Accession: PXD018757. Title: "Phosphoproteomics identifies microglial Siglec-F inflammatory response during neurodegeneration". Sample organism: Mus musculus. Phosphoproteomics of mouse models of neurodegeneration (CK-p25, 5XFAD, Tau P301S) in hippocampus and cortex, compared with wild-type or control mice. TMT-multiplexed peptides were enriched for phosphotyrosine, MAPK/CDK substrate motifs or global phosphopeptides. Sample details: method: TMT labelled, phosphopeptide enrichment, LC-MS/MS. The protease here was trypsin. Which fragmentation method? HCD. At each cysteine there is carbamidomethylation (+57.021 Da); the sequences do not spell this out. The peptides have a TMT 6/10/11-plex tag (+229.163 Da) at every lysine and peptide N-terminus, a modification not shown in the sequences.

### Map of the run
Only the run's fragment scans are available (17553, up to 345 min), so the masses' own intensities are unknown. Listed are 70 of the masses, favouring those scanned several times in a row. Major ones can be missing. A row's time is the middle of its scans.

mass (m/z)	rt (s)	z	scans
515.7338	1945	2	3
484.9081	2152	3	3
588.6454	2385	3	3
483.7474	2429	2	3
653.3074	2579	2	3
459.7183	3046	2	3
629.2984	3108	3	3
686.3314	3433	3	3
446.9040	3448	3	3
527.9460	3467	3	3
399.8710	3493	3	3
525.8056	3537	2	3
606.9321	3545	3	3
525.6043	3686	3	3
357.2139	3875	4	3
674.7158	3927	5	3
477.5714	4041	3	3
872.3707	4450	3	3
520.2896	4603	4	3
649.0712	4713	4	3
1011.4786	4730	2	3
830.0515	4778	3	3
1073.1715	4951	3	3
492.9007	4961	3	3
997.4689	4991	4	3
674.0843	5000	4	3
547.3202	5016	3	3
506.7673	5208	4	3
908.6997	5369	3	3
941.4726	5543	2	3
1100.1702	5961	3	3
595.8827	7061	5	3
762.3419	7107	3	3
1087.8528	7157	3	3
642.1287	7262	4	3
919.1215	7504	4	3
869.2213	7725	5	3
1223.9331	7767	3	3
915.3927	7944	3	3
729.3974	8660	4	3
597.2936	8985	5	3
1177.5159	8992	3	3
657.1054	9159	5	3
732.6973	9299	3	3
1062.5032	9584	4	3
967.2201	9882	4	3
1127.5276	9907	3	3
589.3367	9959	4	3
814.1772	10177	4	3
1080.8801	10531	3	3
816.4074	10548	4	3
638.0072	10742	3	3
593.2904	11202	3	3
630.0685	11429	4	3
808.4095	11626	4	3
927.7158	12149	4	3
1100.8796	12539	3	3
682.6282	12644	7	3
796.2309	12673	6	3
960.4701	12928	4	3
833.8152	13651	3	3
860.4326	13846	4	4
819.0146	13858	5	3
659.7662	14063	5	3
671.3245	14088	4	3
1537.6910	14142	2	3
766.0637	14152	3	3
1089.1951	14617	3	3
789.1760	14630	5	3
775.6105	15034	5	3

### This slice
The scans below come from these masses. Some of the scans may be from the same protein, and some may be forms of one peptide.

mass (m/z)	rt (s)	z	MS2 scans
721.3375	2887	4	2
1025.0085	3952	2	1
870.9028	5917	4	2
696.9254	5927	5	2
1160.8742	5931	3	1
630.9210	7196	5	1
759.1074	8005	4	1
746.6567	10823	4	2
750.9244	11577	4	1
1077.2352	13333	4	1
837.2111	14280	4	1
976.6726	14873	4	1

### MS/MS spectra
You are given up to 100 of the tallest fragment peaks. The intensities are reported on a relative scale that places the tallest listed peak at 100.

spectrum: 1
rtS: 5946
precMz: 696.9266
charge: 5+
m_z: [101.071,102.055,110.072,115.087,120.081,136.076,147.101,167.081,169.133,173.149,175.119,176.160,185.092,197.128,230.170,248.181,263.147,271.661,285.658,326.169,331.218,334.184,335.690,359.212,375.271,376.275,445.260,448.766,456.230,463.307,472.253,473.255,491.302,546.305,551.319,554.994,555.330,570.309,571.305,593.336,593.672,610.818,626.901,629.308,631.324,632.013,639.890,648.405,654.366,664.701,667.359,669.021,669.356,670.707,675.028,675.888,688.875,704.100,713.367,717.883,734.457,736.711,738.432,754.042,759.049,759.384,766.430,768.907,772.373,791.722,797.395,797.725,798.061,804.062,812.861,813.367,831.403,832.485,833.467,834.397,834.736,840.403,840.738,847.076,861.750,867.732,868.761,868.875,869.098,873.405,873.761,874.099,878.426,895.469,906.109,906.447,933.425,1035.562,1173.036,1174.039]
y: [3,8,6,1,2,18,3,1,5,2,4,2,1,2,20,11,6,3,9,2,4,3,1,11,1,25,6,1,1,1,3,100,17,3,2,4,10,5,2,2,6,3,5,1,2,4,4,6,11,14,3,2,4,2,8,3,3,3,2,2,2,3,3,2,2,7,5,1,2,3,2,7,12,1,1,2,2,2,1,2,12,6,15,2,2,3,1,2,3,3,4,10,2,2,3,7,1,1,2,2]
Fragment annotation: 376.275 -> y1, 491.302 -> y2, 654.366 -> y3, 1035.562 -> y7, 554.994 -> y10 3+, 593.336 -> y11 3+, 359.212 -> b1, 473.255 -> b2, 570.309 -> b3, 667.359 -> b4, 766.430 -> b5, 895.469 -> b6, 456.230 -> b2-NH3, 331.218 -> a1, 445.260 -> a2, 738.432 -> a5, 326.169 -> internal PVE, 102.055 -> immonium E, 136.076 -> immonium Y, 230.170 -> intact tag
Sequences that fit:
* ENPPVEDS[Phospho]S[Phospho]DEDDKRNPGNLYDK (confidence 0.98)
Source protein: Dolichyl-diphosphooligosaccharide--protein glycosyltransferase subunit STT3B (Stt3b, Q3TDQ1)

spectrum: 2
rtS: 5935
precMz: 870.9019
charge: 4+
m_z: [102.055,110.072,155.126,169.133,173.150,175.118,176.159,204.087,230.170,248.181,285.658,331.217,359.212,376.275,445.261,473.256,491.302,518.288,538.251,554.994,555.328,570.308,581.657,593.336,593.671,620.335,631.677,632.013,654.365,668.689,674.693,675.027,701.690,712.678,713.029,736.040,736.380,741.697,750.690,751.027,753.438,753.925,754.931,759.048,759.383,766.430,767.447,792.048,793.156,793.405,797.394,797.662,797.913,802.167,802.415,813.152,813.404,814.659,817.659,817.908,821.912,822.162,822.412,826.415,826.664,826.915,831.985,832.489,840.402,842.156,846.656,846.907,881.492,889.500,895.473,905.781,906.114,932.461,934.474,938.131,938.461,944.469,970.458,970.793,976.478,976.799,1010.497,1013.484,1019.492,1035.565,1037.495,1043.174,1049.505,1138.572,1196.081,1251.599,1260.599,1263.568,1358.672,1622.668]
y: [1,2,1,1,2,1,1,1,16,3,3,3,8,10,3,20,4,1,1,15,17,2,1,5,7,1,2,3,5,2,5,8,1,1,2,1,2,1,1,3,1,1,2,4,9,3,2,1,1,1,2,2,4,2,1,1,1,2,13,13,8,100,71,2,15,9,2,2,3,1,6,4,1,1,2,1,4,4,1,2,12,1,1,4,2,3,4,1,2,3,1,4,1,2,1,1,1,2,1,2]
Same neutral mass as scan 1, at another charge and at about the same time. Shared peaks include scan 1's b5, b6, y1, y2, y3, y7, y10 3+ and y11 3+.
Fragment annotation: 376.275 -> y1, 491.302 -> y2, 654.365 -> y3, 767.447 -> y4, 881.492 -> y5, 1035.565 -> y7, 518.288 -> y7 2+, 831.985 -> y10 2+, 554.994 -> y10 3+, 889.500 -> y11 2+, 593.336 -> y11 3+, 631.677 -> y12 3+, 674.693 -> y13 3+, 713.029 -> y14 3+, 359.212 -> b1, 473.256 -> b2, 570.308 -> b3, 766.430 -> b5, 895.473 -> b6, 1010.497 -> b7, 331.217 -> a1, 445.261 -> a2, 102.055 -> immonium E, 230.170 -> intact tag, 555.328 -> y10 3+ M+1, 593.671 -> y11 3+ M+1, 632.013 -> y12 3+ M+1, 675.027 -> y13 3+ M+1, 832.489 -> y10 2+ M+1
Sequences that fit:
* ENPPVEDS[Phospho]S[Phospho]DEDDKRNPGNLYDK (confidence 0.99)
Source protein: Dolichyl-diphosphooligosaccharide--protein glycosyltransferase subunit STT3B (Stt3b, Q3TDQ1)

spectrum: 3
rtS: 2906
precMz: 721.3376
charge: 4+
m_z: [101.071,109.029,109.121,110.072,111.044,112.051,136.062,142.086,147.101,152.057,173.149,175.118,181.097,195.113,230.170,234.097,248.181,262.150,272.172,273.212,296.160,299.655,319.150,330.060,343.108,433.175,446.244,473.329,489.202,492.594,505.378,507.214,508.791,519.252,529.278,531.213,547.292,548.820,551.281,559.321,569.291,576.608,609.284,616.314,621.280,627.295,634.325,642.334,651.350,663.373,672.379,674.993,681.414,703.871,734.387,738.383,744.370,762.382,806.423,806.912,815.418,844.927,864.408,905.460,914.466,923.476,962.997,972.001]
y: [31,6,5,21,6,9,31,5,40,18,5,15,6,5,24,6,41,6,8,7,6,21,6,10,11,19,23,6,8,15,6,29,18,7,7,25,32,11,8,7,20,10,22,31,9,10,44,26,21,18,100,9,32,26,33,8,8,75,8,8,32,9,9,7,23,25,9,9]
Fragment annotation: 175.118 -> y1, 272.172 -> y2, 508.791 -> y9 2+, 446.244 -> b2, 547.292 -> b3, 634.325 -> b4, 762.382 -> b5, 703.871 -> y13-H3PO4 2+, 864.408 -> y16-H3PO4 2+, 529.278 -> b3-H2O, 616.314 -> b4-H2O, 744.370 -> b5-H2O, 734.387 -> a5, 296.160 -> internal PPT, 101.071 -> immonium Q, 110.072 -> immonium H, 230.170 -> intact tag
Sequences that fit:
* SETSQPPTPGS[Phospho]PSHS[Phospho]PLHSGPRPR (confidence 0.50)
* SETSQPPTPGS[Phospho]PS[Phospho]HSPLHSGPRPR (confidence 0.20)
* SETSQPPT[Phospho]PGSPSHS[Phospho]PLHSGPRPR (confidence 0.10)
Too few site-determining ions to place the modification firmly.
Source protein: Tau-tubulin kinase 1 (Ttbk1, Q6PCN3), if the peptide is right

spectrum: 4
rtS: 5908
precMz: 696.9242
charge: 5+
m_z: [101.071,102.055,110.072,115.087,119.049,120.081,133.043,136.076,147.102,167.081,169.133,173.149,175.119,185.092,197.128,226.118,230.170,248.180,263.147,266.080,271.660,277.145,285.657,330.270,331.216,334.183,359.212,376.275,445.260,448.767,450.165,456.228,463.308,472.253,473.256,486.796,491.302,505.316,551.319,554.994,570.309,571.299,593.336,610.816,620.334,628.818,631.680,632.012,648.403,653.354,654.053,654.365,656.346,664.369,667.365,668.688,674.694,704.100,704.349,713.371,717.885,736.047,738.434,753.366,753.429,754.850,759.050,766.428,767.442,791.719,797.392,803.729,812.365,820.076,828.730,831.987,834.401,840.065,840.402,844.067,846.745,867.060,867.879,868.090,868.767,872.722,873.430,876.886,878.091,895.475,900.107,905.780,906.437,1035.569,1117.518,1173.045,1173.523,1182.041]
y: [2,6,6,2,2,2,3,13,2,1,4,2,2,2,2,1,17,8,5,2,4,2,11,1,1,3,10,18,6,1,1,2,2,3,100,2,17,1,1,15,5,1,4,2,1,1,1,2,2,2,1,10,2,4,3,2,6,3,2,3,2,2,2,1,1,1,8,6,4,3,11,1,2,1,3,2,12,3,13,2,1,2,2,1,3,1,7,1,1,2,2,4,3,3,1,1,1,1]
Same neutral mass as scan 2, in a different charge state and at about the same time. Shared peaks include scan 2's y3, y4, y7, y10 2+, y10 3+, y11 3+, y12 3+ and y13 3+.
Fragment annotation: 376.275 -> y1, 491.302 -> y2, 654.365 -> y3, 767.442 -> y4, 1035.569 -> y7, 653.354 -> y9 2+, 831.987 -> y10 2+, 554.994 -> y10 3+, 593.336 -> y11 3+, 631.680 -> y12 3+, 674.694 -> y13 3+, 359.212 -> b1, 473.256 -> b2, 570.309 -> b3, 667.365 -> b4, 766.428 -> b5, 895.475 -> b6, 456.228 -> b2-NH3, 331.216 -> a1, 445.260 -> a2, 738.434 -> a5, 169.133 -> internal PV-CO, 197.128 -> internal PV, 102.055 -> immonium E, 136.076 -> immonium Y, 230.170 -> intact tag, 632.012 -> y12 3+ M+1
Sequences that fit:
* ENPPVEDS[Phospho]S[Phospho]DEDDKRNPGNLYDK (confidence 0.99)
Source protein: Dolichyl-diphosphooligosaccharide--protein glycosyltransferase subunit STT3B (Stt3b, Q3TDQ1)

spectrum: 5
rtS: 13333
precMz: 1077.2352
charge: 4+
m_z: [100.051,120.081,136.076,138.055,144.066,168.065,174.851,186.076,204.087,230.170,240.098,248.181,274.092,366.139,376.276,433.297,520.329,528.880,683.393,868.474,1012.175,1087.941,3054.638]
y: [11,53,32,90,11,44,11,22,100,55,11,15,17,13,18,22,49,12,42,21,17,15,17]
Fragment annotation: nothing assigned
Sequences that fit: no reliable match

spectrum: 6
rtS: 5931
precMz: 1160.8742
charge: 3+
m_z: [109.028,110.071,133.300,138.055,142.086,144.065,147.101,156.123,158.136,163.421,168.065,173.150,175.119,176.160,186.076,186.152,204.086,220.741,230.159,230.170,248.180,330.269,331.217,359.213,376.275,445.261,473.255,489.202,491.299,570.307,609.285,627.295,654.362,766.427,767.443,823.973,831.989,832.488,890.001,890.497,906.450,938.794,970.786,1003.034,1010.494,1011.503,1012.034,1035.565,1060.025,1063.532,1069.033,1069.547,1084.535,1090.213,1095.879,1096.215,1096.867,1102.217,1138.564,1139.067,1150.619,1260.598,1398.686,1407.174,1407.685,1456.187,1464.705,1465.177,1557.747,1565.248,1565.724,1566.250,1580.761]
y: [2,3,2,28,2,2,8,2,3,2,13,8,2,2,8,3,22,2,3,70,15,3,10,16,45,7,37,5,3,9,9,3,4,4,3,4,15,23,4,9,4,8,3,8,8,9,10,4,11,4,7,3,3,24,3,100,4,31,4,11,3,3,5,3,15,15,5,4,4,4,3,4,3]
The same neutral mass as scan 1, in a different charge state and at about the same time. Recurring here: scan 1's b1, b2, b3, b5, y1, y2, y3 and y7.
Fragment annotation: 376.275 -> y1, 491.299 -> y2, 654.362 -> y3, 767.443 -> y4, 1035.565 -> y7, 831.989 -> y10 2+, 1069.033 -> y14 2+, 359.213 -> b1, 473.255 -> b2, 570.307 -> b3, 766.427 -> b5, 1010.494 -> b7, 1003.034 -> y13-NH3 2+, 1060.025 -> y14-H2O 2+, 331.217 -> a1, 445.261 -> a2, 230.170 -> intact tag, 832.488 -> y10 2+ M+1, 1011.503 -> b7 M+1
Sequences that fit:
* ENPPVEDS[Phospho]S[Phospho]DEDDKRNPGNLYDK (confidence 0.99)
Source protein: Dolichyl-diphosphooligosaccharide--protein glycosyltransferase subunit STT3B (Stt3b, Q3TDQ1)

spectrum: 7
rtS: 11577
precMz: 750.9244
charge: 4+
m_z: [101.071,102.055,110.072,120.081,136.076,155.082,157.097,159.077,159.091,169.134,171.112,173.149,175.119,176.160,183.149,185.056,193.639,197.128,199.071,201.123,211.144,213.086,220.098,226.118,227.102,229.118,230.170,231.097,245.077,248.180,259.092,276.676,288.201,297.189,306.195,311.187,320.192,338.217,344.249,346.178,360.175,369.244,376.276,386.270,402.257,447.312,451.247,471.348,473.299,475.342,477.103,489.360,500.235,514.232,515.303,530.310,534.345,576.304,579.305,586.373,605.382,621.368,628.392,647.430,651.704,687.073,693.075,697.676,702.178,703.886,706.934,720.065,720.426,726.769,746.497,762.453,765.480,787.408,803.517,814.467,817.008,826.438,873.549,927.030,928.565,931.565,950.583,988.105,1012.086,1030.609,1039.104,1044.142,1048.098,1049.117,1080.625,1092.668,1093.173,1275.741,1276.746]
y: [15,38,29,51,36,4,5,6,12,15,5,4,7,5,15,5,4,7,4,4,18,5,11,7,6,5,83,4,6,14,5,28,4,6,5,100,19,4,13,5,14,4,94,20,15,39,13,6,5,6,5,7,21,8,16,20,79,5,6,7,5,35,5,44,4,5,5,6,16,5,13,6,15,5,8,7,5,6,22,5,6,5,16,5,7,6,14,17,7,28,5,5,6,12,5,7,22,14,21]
Fragment annotation: 376.276 -> y1, 447.312 -> y2, 534.345 -> y3, 647.430 -> y4, 746.497 -> y5, 803.517 -> y6, 950.583 -> y7, 1275.741 -> y10, 817.008 -> y11 2+, 873.549 -> y12 2+, 1044.142 -> y15 2+, 1092.668 -> y16 2+, 386.270 -> b1, 193.639 -> b1 2+, 514.232 -> b6 2+, 276.676 -> b3-H3PO4 2+, 360.175 -> b4-H3PO4 2+, 814.467 -> b10-H3PO4 2+, 586.373 -> internal DIK, 102.055 -> immonium E, 120.081 -> immonium F, 230.170 -> intact tag, 1276.746 -> y10 M+1
Sequences that fit:
* RPS[Phospho]S[Phospho]PLIDIKPVEFGVLSAK (confidence 0.99)
Source protein: Synaptotagmin-17 (Syt17, Q920M7)

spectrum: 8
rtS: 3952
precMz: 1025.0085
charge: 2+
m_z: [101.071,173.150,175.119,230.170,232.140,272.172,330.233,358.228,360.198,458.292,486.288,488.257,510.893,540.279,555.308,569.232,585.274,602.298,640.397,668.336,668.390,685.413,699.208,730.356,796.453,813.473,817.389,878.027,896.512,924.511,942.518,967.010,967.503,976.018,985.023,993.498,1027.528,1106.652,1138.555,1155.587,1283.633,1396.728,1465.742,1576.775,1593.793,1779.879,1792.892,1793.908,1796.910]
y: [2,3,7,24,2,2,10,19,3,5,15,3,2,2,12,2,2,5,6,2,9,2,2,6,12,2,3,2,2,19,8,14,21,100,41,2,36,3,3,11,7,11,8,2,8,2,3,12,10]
Fragment annotation: 175.119 -> y1, 232.140 -> y2, 360.198 -> y3, 488.257 -> y4, 602.298 -> y5, 730.356 -> y6, 817.389 -> y7, 1027.528 -> y9, 1155.587 -> y10, 1283.633 -> y11, 1396.728 -> y12, 358.228 -> b1, 486.288 -> b2, 585.274 -> y5-NH3, 1138.555 -> y10-NH3, 1465.742 -> y13-H3PO4, 1593.793 -> y14-H3PO4, 555.308 -> b3-H3PO4, 668.390 -> b4-H3PO4, 796.453 -> b5-H3PO4, 924.511 -> b6-H3PO4, 330.233 -> a1, 458.292 -> a2, 976.018 -> parent-H3PO4 2+, 540.279 -> internal PLSQN, 668.336 -> internal PLSQNQ, 101.071 -> immonium Q, 230.170 -> intact tag
Sequences that fit:
* QQS[Phospho]LQQPLSQNQQGR (confidence 0.99)
Source protein: Isoform 4 of Synaptotagmin-7 (Syt7, Q9R0N7-4) (or a close relative)

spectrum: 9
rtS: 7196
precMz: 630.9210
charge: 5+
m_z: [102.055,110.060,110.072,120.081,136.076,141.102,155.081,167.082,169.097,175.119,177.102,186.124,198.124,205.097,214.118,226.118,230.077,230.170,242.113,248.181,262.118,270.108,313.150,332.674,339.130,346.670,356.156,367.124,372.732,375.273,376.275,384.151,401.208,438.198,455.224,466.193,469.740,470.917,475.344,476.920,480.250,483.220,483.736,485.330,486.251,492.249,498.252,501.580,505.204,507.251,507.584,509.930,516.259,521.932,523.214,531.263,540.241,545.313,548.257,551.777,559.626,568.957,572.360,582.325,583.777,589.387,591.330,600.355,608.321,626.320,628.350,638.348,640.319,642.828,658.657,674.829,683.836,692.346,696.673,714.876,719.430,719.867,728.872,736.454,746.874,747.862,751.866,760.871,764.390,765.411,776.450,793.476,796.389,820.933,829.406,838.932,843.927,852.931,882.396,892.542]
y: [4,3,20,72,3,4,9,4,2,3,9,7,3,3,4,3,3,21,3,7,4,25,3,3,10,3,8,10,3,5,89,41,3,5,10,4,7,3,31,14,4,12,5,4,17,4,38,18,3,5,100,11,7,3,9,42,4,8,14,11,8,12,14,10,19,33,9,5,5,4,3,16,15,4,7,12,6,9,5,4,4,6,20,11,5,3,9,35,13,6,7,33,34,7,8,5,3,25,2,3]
Fragment annotation: nothing assigned
Sequences that fit: no peptide assigned

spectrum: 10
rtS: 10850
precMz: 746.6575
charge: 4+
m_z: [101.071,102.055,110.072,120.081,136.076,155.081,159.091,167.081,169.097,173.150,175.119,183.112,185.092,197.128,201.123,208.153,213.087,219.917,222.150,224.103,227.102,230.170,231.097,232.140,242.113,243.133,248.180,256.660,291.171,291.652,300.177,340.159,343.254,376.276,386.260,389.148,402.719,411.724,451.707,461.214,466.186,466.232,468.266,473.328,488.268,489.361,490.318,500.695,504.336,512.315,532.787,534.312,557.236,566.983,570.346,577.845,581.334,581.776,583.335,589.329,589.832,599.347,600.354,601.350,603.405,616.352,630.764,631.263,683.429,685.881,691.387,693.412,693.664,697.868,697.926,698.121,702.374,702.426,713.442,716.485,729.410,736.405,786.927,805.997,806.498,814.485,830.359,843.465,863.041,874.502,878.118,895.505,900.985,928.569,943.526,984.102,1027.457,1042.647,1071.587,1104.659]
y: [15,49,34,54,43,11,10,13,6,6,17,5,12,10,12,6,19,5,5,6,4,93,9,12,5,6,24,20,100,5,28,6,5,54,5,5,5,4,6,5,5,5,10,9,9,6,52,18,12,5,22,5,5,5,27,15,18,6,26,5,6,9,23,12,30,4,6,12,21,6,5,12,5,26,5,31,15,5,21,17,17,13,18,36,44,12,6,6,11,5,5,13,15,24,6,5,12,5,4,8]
Fragment annotation: 376.276 -> y1, 490.318 -> y2, 603.405 -> y3, 716.485 -> y4, 928.569 -> y6, 805.997 -> y10 2+, 222.150 -> b2 2+, 389.148 -> b4 2+, 466.186 -> b6 2+, 630.764 -> b9 2+, 814.485 -> y5-NH3, 512.315 -> b3-H3PO4, 256.660 -> b3-H3PO4 2+, 340.159 -> b4-H3PO4 2+, 500.695 -> b7-H2O 2+, 557.236 -> b8-H2O 2+, 581.776 -> b9-H3PO4 2+, 102.055 -> immonium E, 230.170 -> intact tag, 806.498 -> y10 2+ M+1
Sequences that fit:
* RGS[Phospho]S[Phospho]PGSLEIPKDLPDILNK (confidence 0.85)
* RGS[Phospho]SPGS[Phospho]LEIPKDLPDILNK (confidence 0.10)
Too few site-determining ions to place the modification firmly.
Source protein: Ral GTPase activating protein, alpha subunit 1 (Ralgapa1, A0A2I3BRX9)

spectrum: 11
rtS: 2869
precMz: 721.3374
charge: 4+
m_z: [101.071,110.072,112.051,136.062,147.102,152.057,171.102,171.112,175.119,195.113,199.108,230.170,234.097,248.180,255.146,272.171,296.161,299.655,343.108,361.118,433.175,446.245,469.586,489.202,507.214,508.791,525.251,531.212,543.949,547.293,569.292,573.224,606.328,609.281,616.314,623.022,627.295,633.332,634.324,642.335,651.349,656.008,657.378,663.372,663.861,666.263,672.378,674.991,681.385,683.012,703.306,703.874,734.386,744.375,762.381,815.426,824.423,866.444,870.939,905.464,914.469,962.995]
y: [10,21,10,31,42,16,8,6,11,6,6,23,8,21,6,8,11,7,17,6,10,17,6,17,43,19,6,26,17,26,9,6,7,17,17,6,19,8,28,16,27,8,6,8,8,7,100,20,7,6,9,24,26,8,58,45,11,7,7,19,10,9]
Fragment annotation: 175.119 -> y1, 272.171 -> y2, 508.791 -> y9 2+, 446.245 -> b2, 547.293 -> b3, 634.324 -> b4, 762.381 -> b5, 255.146 -> y2-NH3, 703.874 -> y13-H3PO4 2+, 824.423 -> y16-H3PO4 2+, 616.314 -> b4-H2O, 744.375 -> b5-H2O, 606.328 -> a4, 734.386 -> a5, 101.071 -> immonium Q, 110.072 -> immonium H, 230.170 -> intact tag
Sequences that fit:
* SETSQPPT[Phospho]PGSPSHS[Phospho]PLHSGPRPR (confidence 0.40)
* SETSQPPTPGS[Phospho]PSHS[Phospho]PLHSGPRPR (confidence 0.20)
* SETSQPPT[Phospho]PGSPS[Phospho]HSPLHSGPRPR (confidence 0.15)
* SETSQPPTPGS[Phospho]PS[Phospho]HSPLHSGPRPR (confidence 0.05)
Too few site-determining ions to place the modification firmly.
Source protein: Tau-tubulin kinase 1 (Ttbk1, Q6PCN3)

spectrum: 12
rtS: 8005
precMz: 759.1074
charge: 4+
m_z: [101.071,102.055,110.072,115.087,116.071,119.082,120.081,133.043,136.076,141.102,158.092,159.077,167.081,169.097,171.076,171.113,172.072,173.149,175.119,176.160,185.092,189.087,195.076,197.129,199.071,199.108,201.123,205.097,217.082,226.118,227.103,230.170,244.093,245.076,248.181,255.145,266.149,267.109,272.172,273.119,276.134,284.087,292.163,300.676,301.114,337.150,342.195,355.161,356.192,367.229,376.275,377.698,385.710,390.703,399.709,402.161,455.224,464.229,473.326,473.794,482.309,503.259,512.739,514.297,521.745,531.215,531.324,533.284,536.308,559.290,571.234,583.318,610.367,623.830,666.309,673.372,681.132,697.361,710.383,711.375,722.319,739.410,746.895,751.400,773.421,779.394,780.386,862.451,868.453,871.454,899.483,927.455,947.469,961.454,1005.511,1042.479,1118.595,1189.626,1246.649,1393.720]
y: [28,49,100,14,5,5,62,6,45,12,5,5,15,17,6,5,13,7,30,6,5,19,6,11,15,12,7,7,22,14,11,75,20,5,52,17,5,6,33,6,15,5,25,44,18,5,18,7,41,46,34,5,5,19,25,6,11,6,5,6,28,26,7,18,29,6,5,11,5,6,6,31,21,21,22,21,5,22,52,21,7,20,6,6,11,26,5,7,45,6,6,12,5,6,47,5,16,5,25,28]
Fragment annotation: 175.119 -> y1, 272.172 -> y2, 482.309 -> y4, 610.367 -> y5, 739.410 -> y6, 868.453 -> y7, 1005.511 -> y8, 503.259 -> y8 2+, 1118.595 -> y9, 1189.626 -> y10, 1246.649 -> y11, 623.830 -> y11 2+, 1393.720 -> y12, 697.361 -> y12 2+, 746.895 -> y13 2+, 947.469 -> y17 2+, 367.229 -> b1, 514.297 -> b2, 158.092 -> y1-NH3, 255.145 -> y2-NH3, 583.318 -> b3-H3PO4, 292.163 -> b3-H3PO4 2+, 711.375 -> b4-H3PO4, 356.192 -> b4-H3PO4 2+, 399.709 -> b5-H3PO4 2+, 927.455 -> b6-H3PO4, 464.229 -> b6-H3PO4 2+, 1042.479 -> b7-H3PO4, 521.745 -> b7-H3PO4 2+, 722.319 -> b11-H3PO4 2+, 159.077 -> internal TG, 172.072 -> internal GN, 189.087 -> internal SE-CO, 199.071 -> internal SE-H2O, 205.097 -> internal FG, 217.082 -> internal SE, 226.118 -> internal QP, 244.093 -> internal NE, 245.076 -> internal ED, 267.109 -> internal HE, 273.119 -> internal TGN, 276.134 -> internal FGA, 301.114 -> internal GNE, 337.150 -> internal EQP-H2O, 355.161 -> internal EQP, 402.161 -> internal TGNE, 101.071 -> immonium Q, 102.055 -> immonium E, 110.072 -> immonium H, 120.081 -> immonium F, 230.170 -> intact tag
Sequences that fit:
* HFS[Phospho]QSEDTGNEVFGALHEEQPLPR (confidence 0.98)
Source protein: Ral GTPase activating protein, alpha subunit 1 (Ralgapa1, A0A2I3BRX9)

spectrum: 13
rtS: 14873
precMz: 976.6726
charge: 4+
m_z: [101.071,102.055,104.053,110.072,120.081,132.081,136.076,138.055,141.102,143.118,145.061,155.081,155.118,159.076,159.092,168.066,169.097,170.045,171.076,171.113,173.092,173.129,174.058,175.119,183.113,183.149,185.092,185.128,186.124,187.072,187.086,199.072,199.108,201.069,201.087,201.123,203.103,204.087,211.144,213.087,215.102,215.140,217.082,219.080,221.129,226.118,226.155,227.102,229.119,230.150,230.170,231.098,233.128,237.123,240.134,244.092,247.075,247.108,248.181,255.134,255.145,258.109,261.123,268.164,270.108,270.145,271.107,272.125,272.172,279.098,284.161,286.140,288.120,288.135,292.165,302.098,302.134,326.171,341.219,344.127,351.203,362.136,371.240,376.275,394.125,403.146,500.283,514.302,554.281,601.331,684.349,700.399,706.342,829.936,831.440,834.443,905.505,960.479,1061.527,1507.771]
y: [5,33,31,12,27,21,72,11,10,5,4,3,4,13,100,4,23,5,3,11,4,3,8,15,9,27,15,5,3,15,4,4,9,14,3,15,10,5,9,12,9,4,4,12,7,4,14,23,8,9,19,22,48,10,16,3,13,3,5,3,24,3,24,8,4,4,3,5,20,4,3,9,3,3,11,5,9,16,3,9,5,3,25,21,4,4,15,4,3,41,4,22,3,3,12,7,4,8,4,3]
Fragment annotation: nothing assigned
Sequences that fit: no reliable match

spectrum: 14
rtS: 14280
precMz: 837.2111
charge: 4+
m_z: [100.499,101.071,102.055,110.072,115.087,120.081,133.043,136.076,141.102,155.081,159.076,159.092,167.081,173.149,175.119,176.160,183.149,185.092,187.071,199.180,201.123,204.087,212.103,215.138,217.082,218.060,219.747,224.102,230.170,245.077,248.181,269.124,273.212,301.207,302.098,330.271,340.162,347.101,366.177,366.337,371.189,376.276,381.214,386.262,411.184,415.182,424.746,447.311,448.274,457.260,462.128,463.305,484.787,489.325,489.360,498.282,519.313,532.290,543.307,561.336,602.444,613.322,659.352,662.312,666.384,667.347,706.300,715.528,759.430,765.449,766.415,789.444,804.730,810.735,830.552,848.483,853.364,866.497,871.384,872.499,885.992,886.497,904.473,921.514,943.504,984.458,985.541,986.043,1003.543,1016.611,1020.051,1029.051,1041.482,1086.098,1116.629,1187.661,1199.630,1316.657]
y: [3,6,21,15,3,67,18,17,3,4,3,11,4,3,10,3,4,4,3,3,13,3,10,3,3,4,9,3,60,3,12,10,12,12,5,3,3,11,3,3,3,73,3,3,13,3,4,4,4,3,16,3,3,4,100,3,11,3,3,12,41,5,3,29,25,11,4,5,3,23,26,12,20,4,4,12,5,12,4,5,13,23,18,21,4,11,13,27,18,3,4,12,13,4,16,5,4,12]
Fragment annotation: 376.276 -> y1, 489.360 -> y2, 602.444 -> y3, 715.528 -> y4, 830.552 -> y5, 1016.611 -> y7, 301.207 -> b1, 448.274 -> b2, 519.313 -> b3, 666.384 -> b4, 765.449 -> b5, 866.497 -> b6, 1199.630 -> b9, 885.992 -> b12 2+, 921.514 -> b13 2+, 985.541 -> b14 2+, 1029.051 -> b15 2+, 848.483 -> b6-H2O, 1020.051 -> b15-H2O 2+, 273.212 -> a1, 159.076 -> internal AD-CO, 187.071 -> internal AD, 201.123 -> internal VT, 217.082 -> internal ED-CO, 218.060 -> internal CG, 245.077 -> internal ED, 302.098 -> internal ADD, 347.101 -> internal CGE, 415.182 -> internal GEDL, 462.128 -> internal CGED, 659.352 -> internal ADDK, 101.071 -> immonium Q, 102.055 -> immonium E, 120.081 -> immonium F, 133.043 -> immonium C(cam), 230.170 -> intact tag, 886.497 -> b12 2+ M+1, 986.043 -> b14 2+ M+1
Sequences that fit:
* AFAFVTFADDKVAQSLCGEDLIIK (confidence 0.99)
Source protein: TAR DNA-binding protein 43 (Tardbp, Q921F2)

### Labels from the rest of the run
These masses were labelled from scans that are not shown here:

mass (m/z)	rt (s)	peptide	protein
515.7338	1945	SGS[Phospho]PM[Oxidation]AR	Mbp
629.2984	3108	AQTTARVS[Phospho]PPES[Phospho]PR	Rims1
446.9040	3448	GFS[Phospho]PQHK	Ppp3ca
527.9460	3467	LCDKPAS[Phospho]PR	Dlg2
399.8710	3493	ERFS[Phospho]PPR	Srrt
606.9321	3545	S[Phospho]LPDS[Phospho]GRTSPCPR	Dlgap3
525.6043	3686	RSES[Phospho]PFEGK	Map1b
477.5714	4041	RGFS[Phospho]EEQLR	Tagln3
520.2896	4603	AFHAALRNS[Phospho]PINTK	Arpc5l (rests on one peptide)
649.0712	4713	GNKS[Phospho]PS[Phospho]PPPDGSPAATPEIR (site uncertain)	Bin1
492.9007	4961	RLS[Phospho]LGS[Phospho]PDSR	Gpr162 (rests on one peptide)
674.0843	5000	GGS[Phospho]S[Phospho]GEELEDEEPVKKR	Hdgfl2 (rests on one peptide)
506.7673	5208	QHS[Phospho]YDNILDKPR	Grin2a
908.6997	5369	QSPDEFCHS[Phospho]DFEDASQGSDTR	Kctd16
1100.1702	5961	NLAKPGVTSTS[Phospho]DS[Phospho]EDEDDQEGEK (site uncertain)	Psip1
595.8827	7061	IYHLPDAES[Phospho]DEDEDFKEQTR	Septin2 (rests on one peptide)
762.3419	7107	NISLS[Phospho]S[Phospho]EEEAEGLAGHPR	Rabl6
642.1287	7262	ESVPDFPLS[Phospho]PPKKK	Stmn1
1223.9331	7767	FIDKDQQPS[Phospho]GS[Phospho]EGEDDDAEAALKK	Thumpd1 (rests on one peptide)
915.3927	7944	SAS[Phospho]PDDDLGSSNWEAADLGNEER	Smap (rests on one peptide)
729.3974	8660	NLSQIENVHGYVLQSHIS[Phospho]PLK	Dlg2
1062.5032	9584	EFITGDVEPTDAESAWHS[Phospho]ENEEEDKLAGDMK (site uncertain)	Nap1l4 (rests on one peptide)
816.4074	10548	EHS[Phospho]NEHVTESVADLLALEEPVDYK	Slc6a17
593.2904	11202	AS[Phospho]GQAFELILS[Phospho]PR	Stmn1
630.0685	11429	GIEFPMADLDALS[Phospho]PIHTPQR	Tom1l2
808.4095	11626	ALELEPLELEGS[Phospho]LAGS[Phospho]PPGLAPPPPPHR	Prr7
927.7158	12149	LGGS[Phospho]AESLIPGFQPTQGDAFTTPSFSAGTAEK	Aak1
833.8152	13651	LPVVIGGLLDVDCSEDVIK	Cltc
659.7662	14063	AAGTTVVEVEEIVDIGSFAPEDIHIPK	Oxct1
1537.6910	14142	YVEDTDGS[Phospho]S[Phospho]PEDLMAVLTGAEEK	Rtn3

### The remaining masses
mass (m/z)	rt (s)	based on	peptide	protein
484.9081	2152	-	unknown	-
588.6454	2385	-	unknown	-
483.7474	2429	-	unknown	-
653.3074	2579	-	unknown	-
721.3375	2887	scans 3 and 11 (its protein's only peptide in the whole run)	SETSQPPTPGS[Phospho]PSHS[Phospho]PLHSGPRPR (uncertain)	Ttbk1, if the peptide is right (rests on one peptide)
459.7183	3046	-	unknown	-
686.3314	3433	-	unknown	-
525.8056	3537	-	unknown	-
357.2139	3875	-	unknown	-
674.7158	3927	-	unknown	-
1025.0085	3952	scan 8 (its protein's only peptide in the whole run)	QQS[Phospho]LQQPLSQNQQGR	Syt7 (or a close relative) (rests on one peptide)
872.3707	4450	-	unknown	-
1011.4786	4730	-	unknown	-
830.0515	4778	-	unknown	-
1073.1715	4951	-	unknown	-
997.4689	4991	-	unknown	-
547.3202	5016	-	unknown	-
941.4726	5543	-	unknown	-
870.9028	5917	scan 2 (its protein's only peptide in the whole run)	ENPPVEDS[Phospho]S[Phospho]DEDDKRNPGNLYDK	Stt3b (rests on one peptide)
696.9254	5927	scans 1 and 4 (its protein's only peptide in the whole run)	ENPPVEDS[Phospho]S[Phospho]DEDDKRNPGNLYDK	Stt3b (rests on one peptide)
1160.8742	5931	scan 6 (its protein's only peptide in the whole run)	ENPPVEDS[Phospho]S[Phospho]DEDDKRNPGNLYDK	Stt3b (rests on one peptide)
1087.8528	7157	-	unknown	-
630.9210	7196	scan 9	unknown	-
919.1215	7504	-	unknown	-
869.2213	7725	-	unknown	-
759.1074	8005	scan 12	HFS[Phospho]QSEDTGNEVFGALHEEQPLPR	Ralgapa1
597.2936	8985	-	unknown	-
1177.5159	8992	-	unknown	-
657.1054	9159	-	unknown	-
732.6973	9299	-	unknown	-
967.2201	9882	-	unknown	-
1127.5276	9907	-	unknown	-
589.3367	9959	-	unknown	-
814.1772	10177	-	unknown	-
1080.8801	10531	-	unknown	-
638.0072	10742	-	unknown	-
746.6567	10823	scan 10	RGS[Phospho]S[Phospho]PGSLEIPKDLPDILNK (site uncertain)	Ralgapa1
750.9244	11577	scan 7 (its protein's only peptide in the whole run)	RPS[Phospho]S[Phospho]PLIDIKPVEFGVLSAK	Syt17 (rests on one peptide)
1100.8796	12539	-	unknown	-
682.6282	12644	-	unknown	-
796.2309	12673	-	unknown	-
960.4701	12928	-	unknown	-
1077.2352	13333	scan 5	unknown	-
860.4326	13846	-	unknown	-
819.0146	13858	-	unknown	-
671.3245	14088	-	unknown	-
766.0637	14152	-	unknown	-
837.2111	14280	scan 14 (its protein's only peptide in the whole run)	AFAFVTFADDKVAQSLCGEDLIIK	Tardbp (rests on one peptide)
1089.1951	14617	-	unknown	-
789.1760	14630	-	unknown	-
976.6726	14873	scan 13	unknown	-
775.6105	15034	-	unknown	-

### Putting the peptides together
- Scans 10 and 12: 2 peptides of Ral GTPase activating protein, alpha subunit 1 (Ralgapa1, A0A2I3BRX9). These scans cover residues 770-793 and 1313-1332 of its 2538 residues.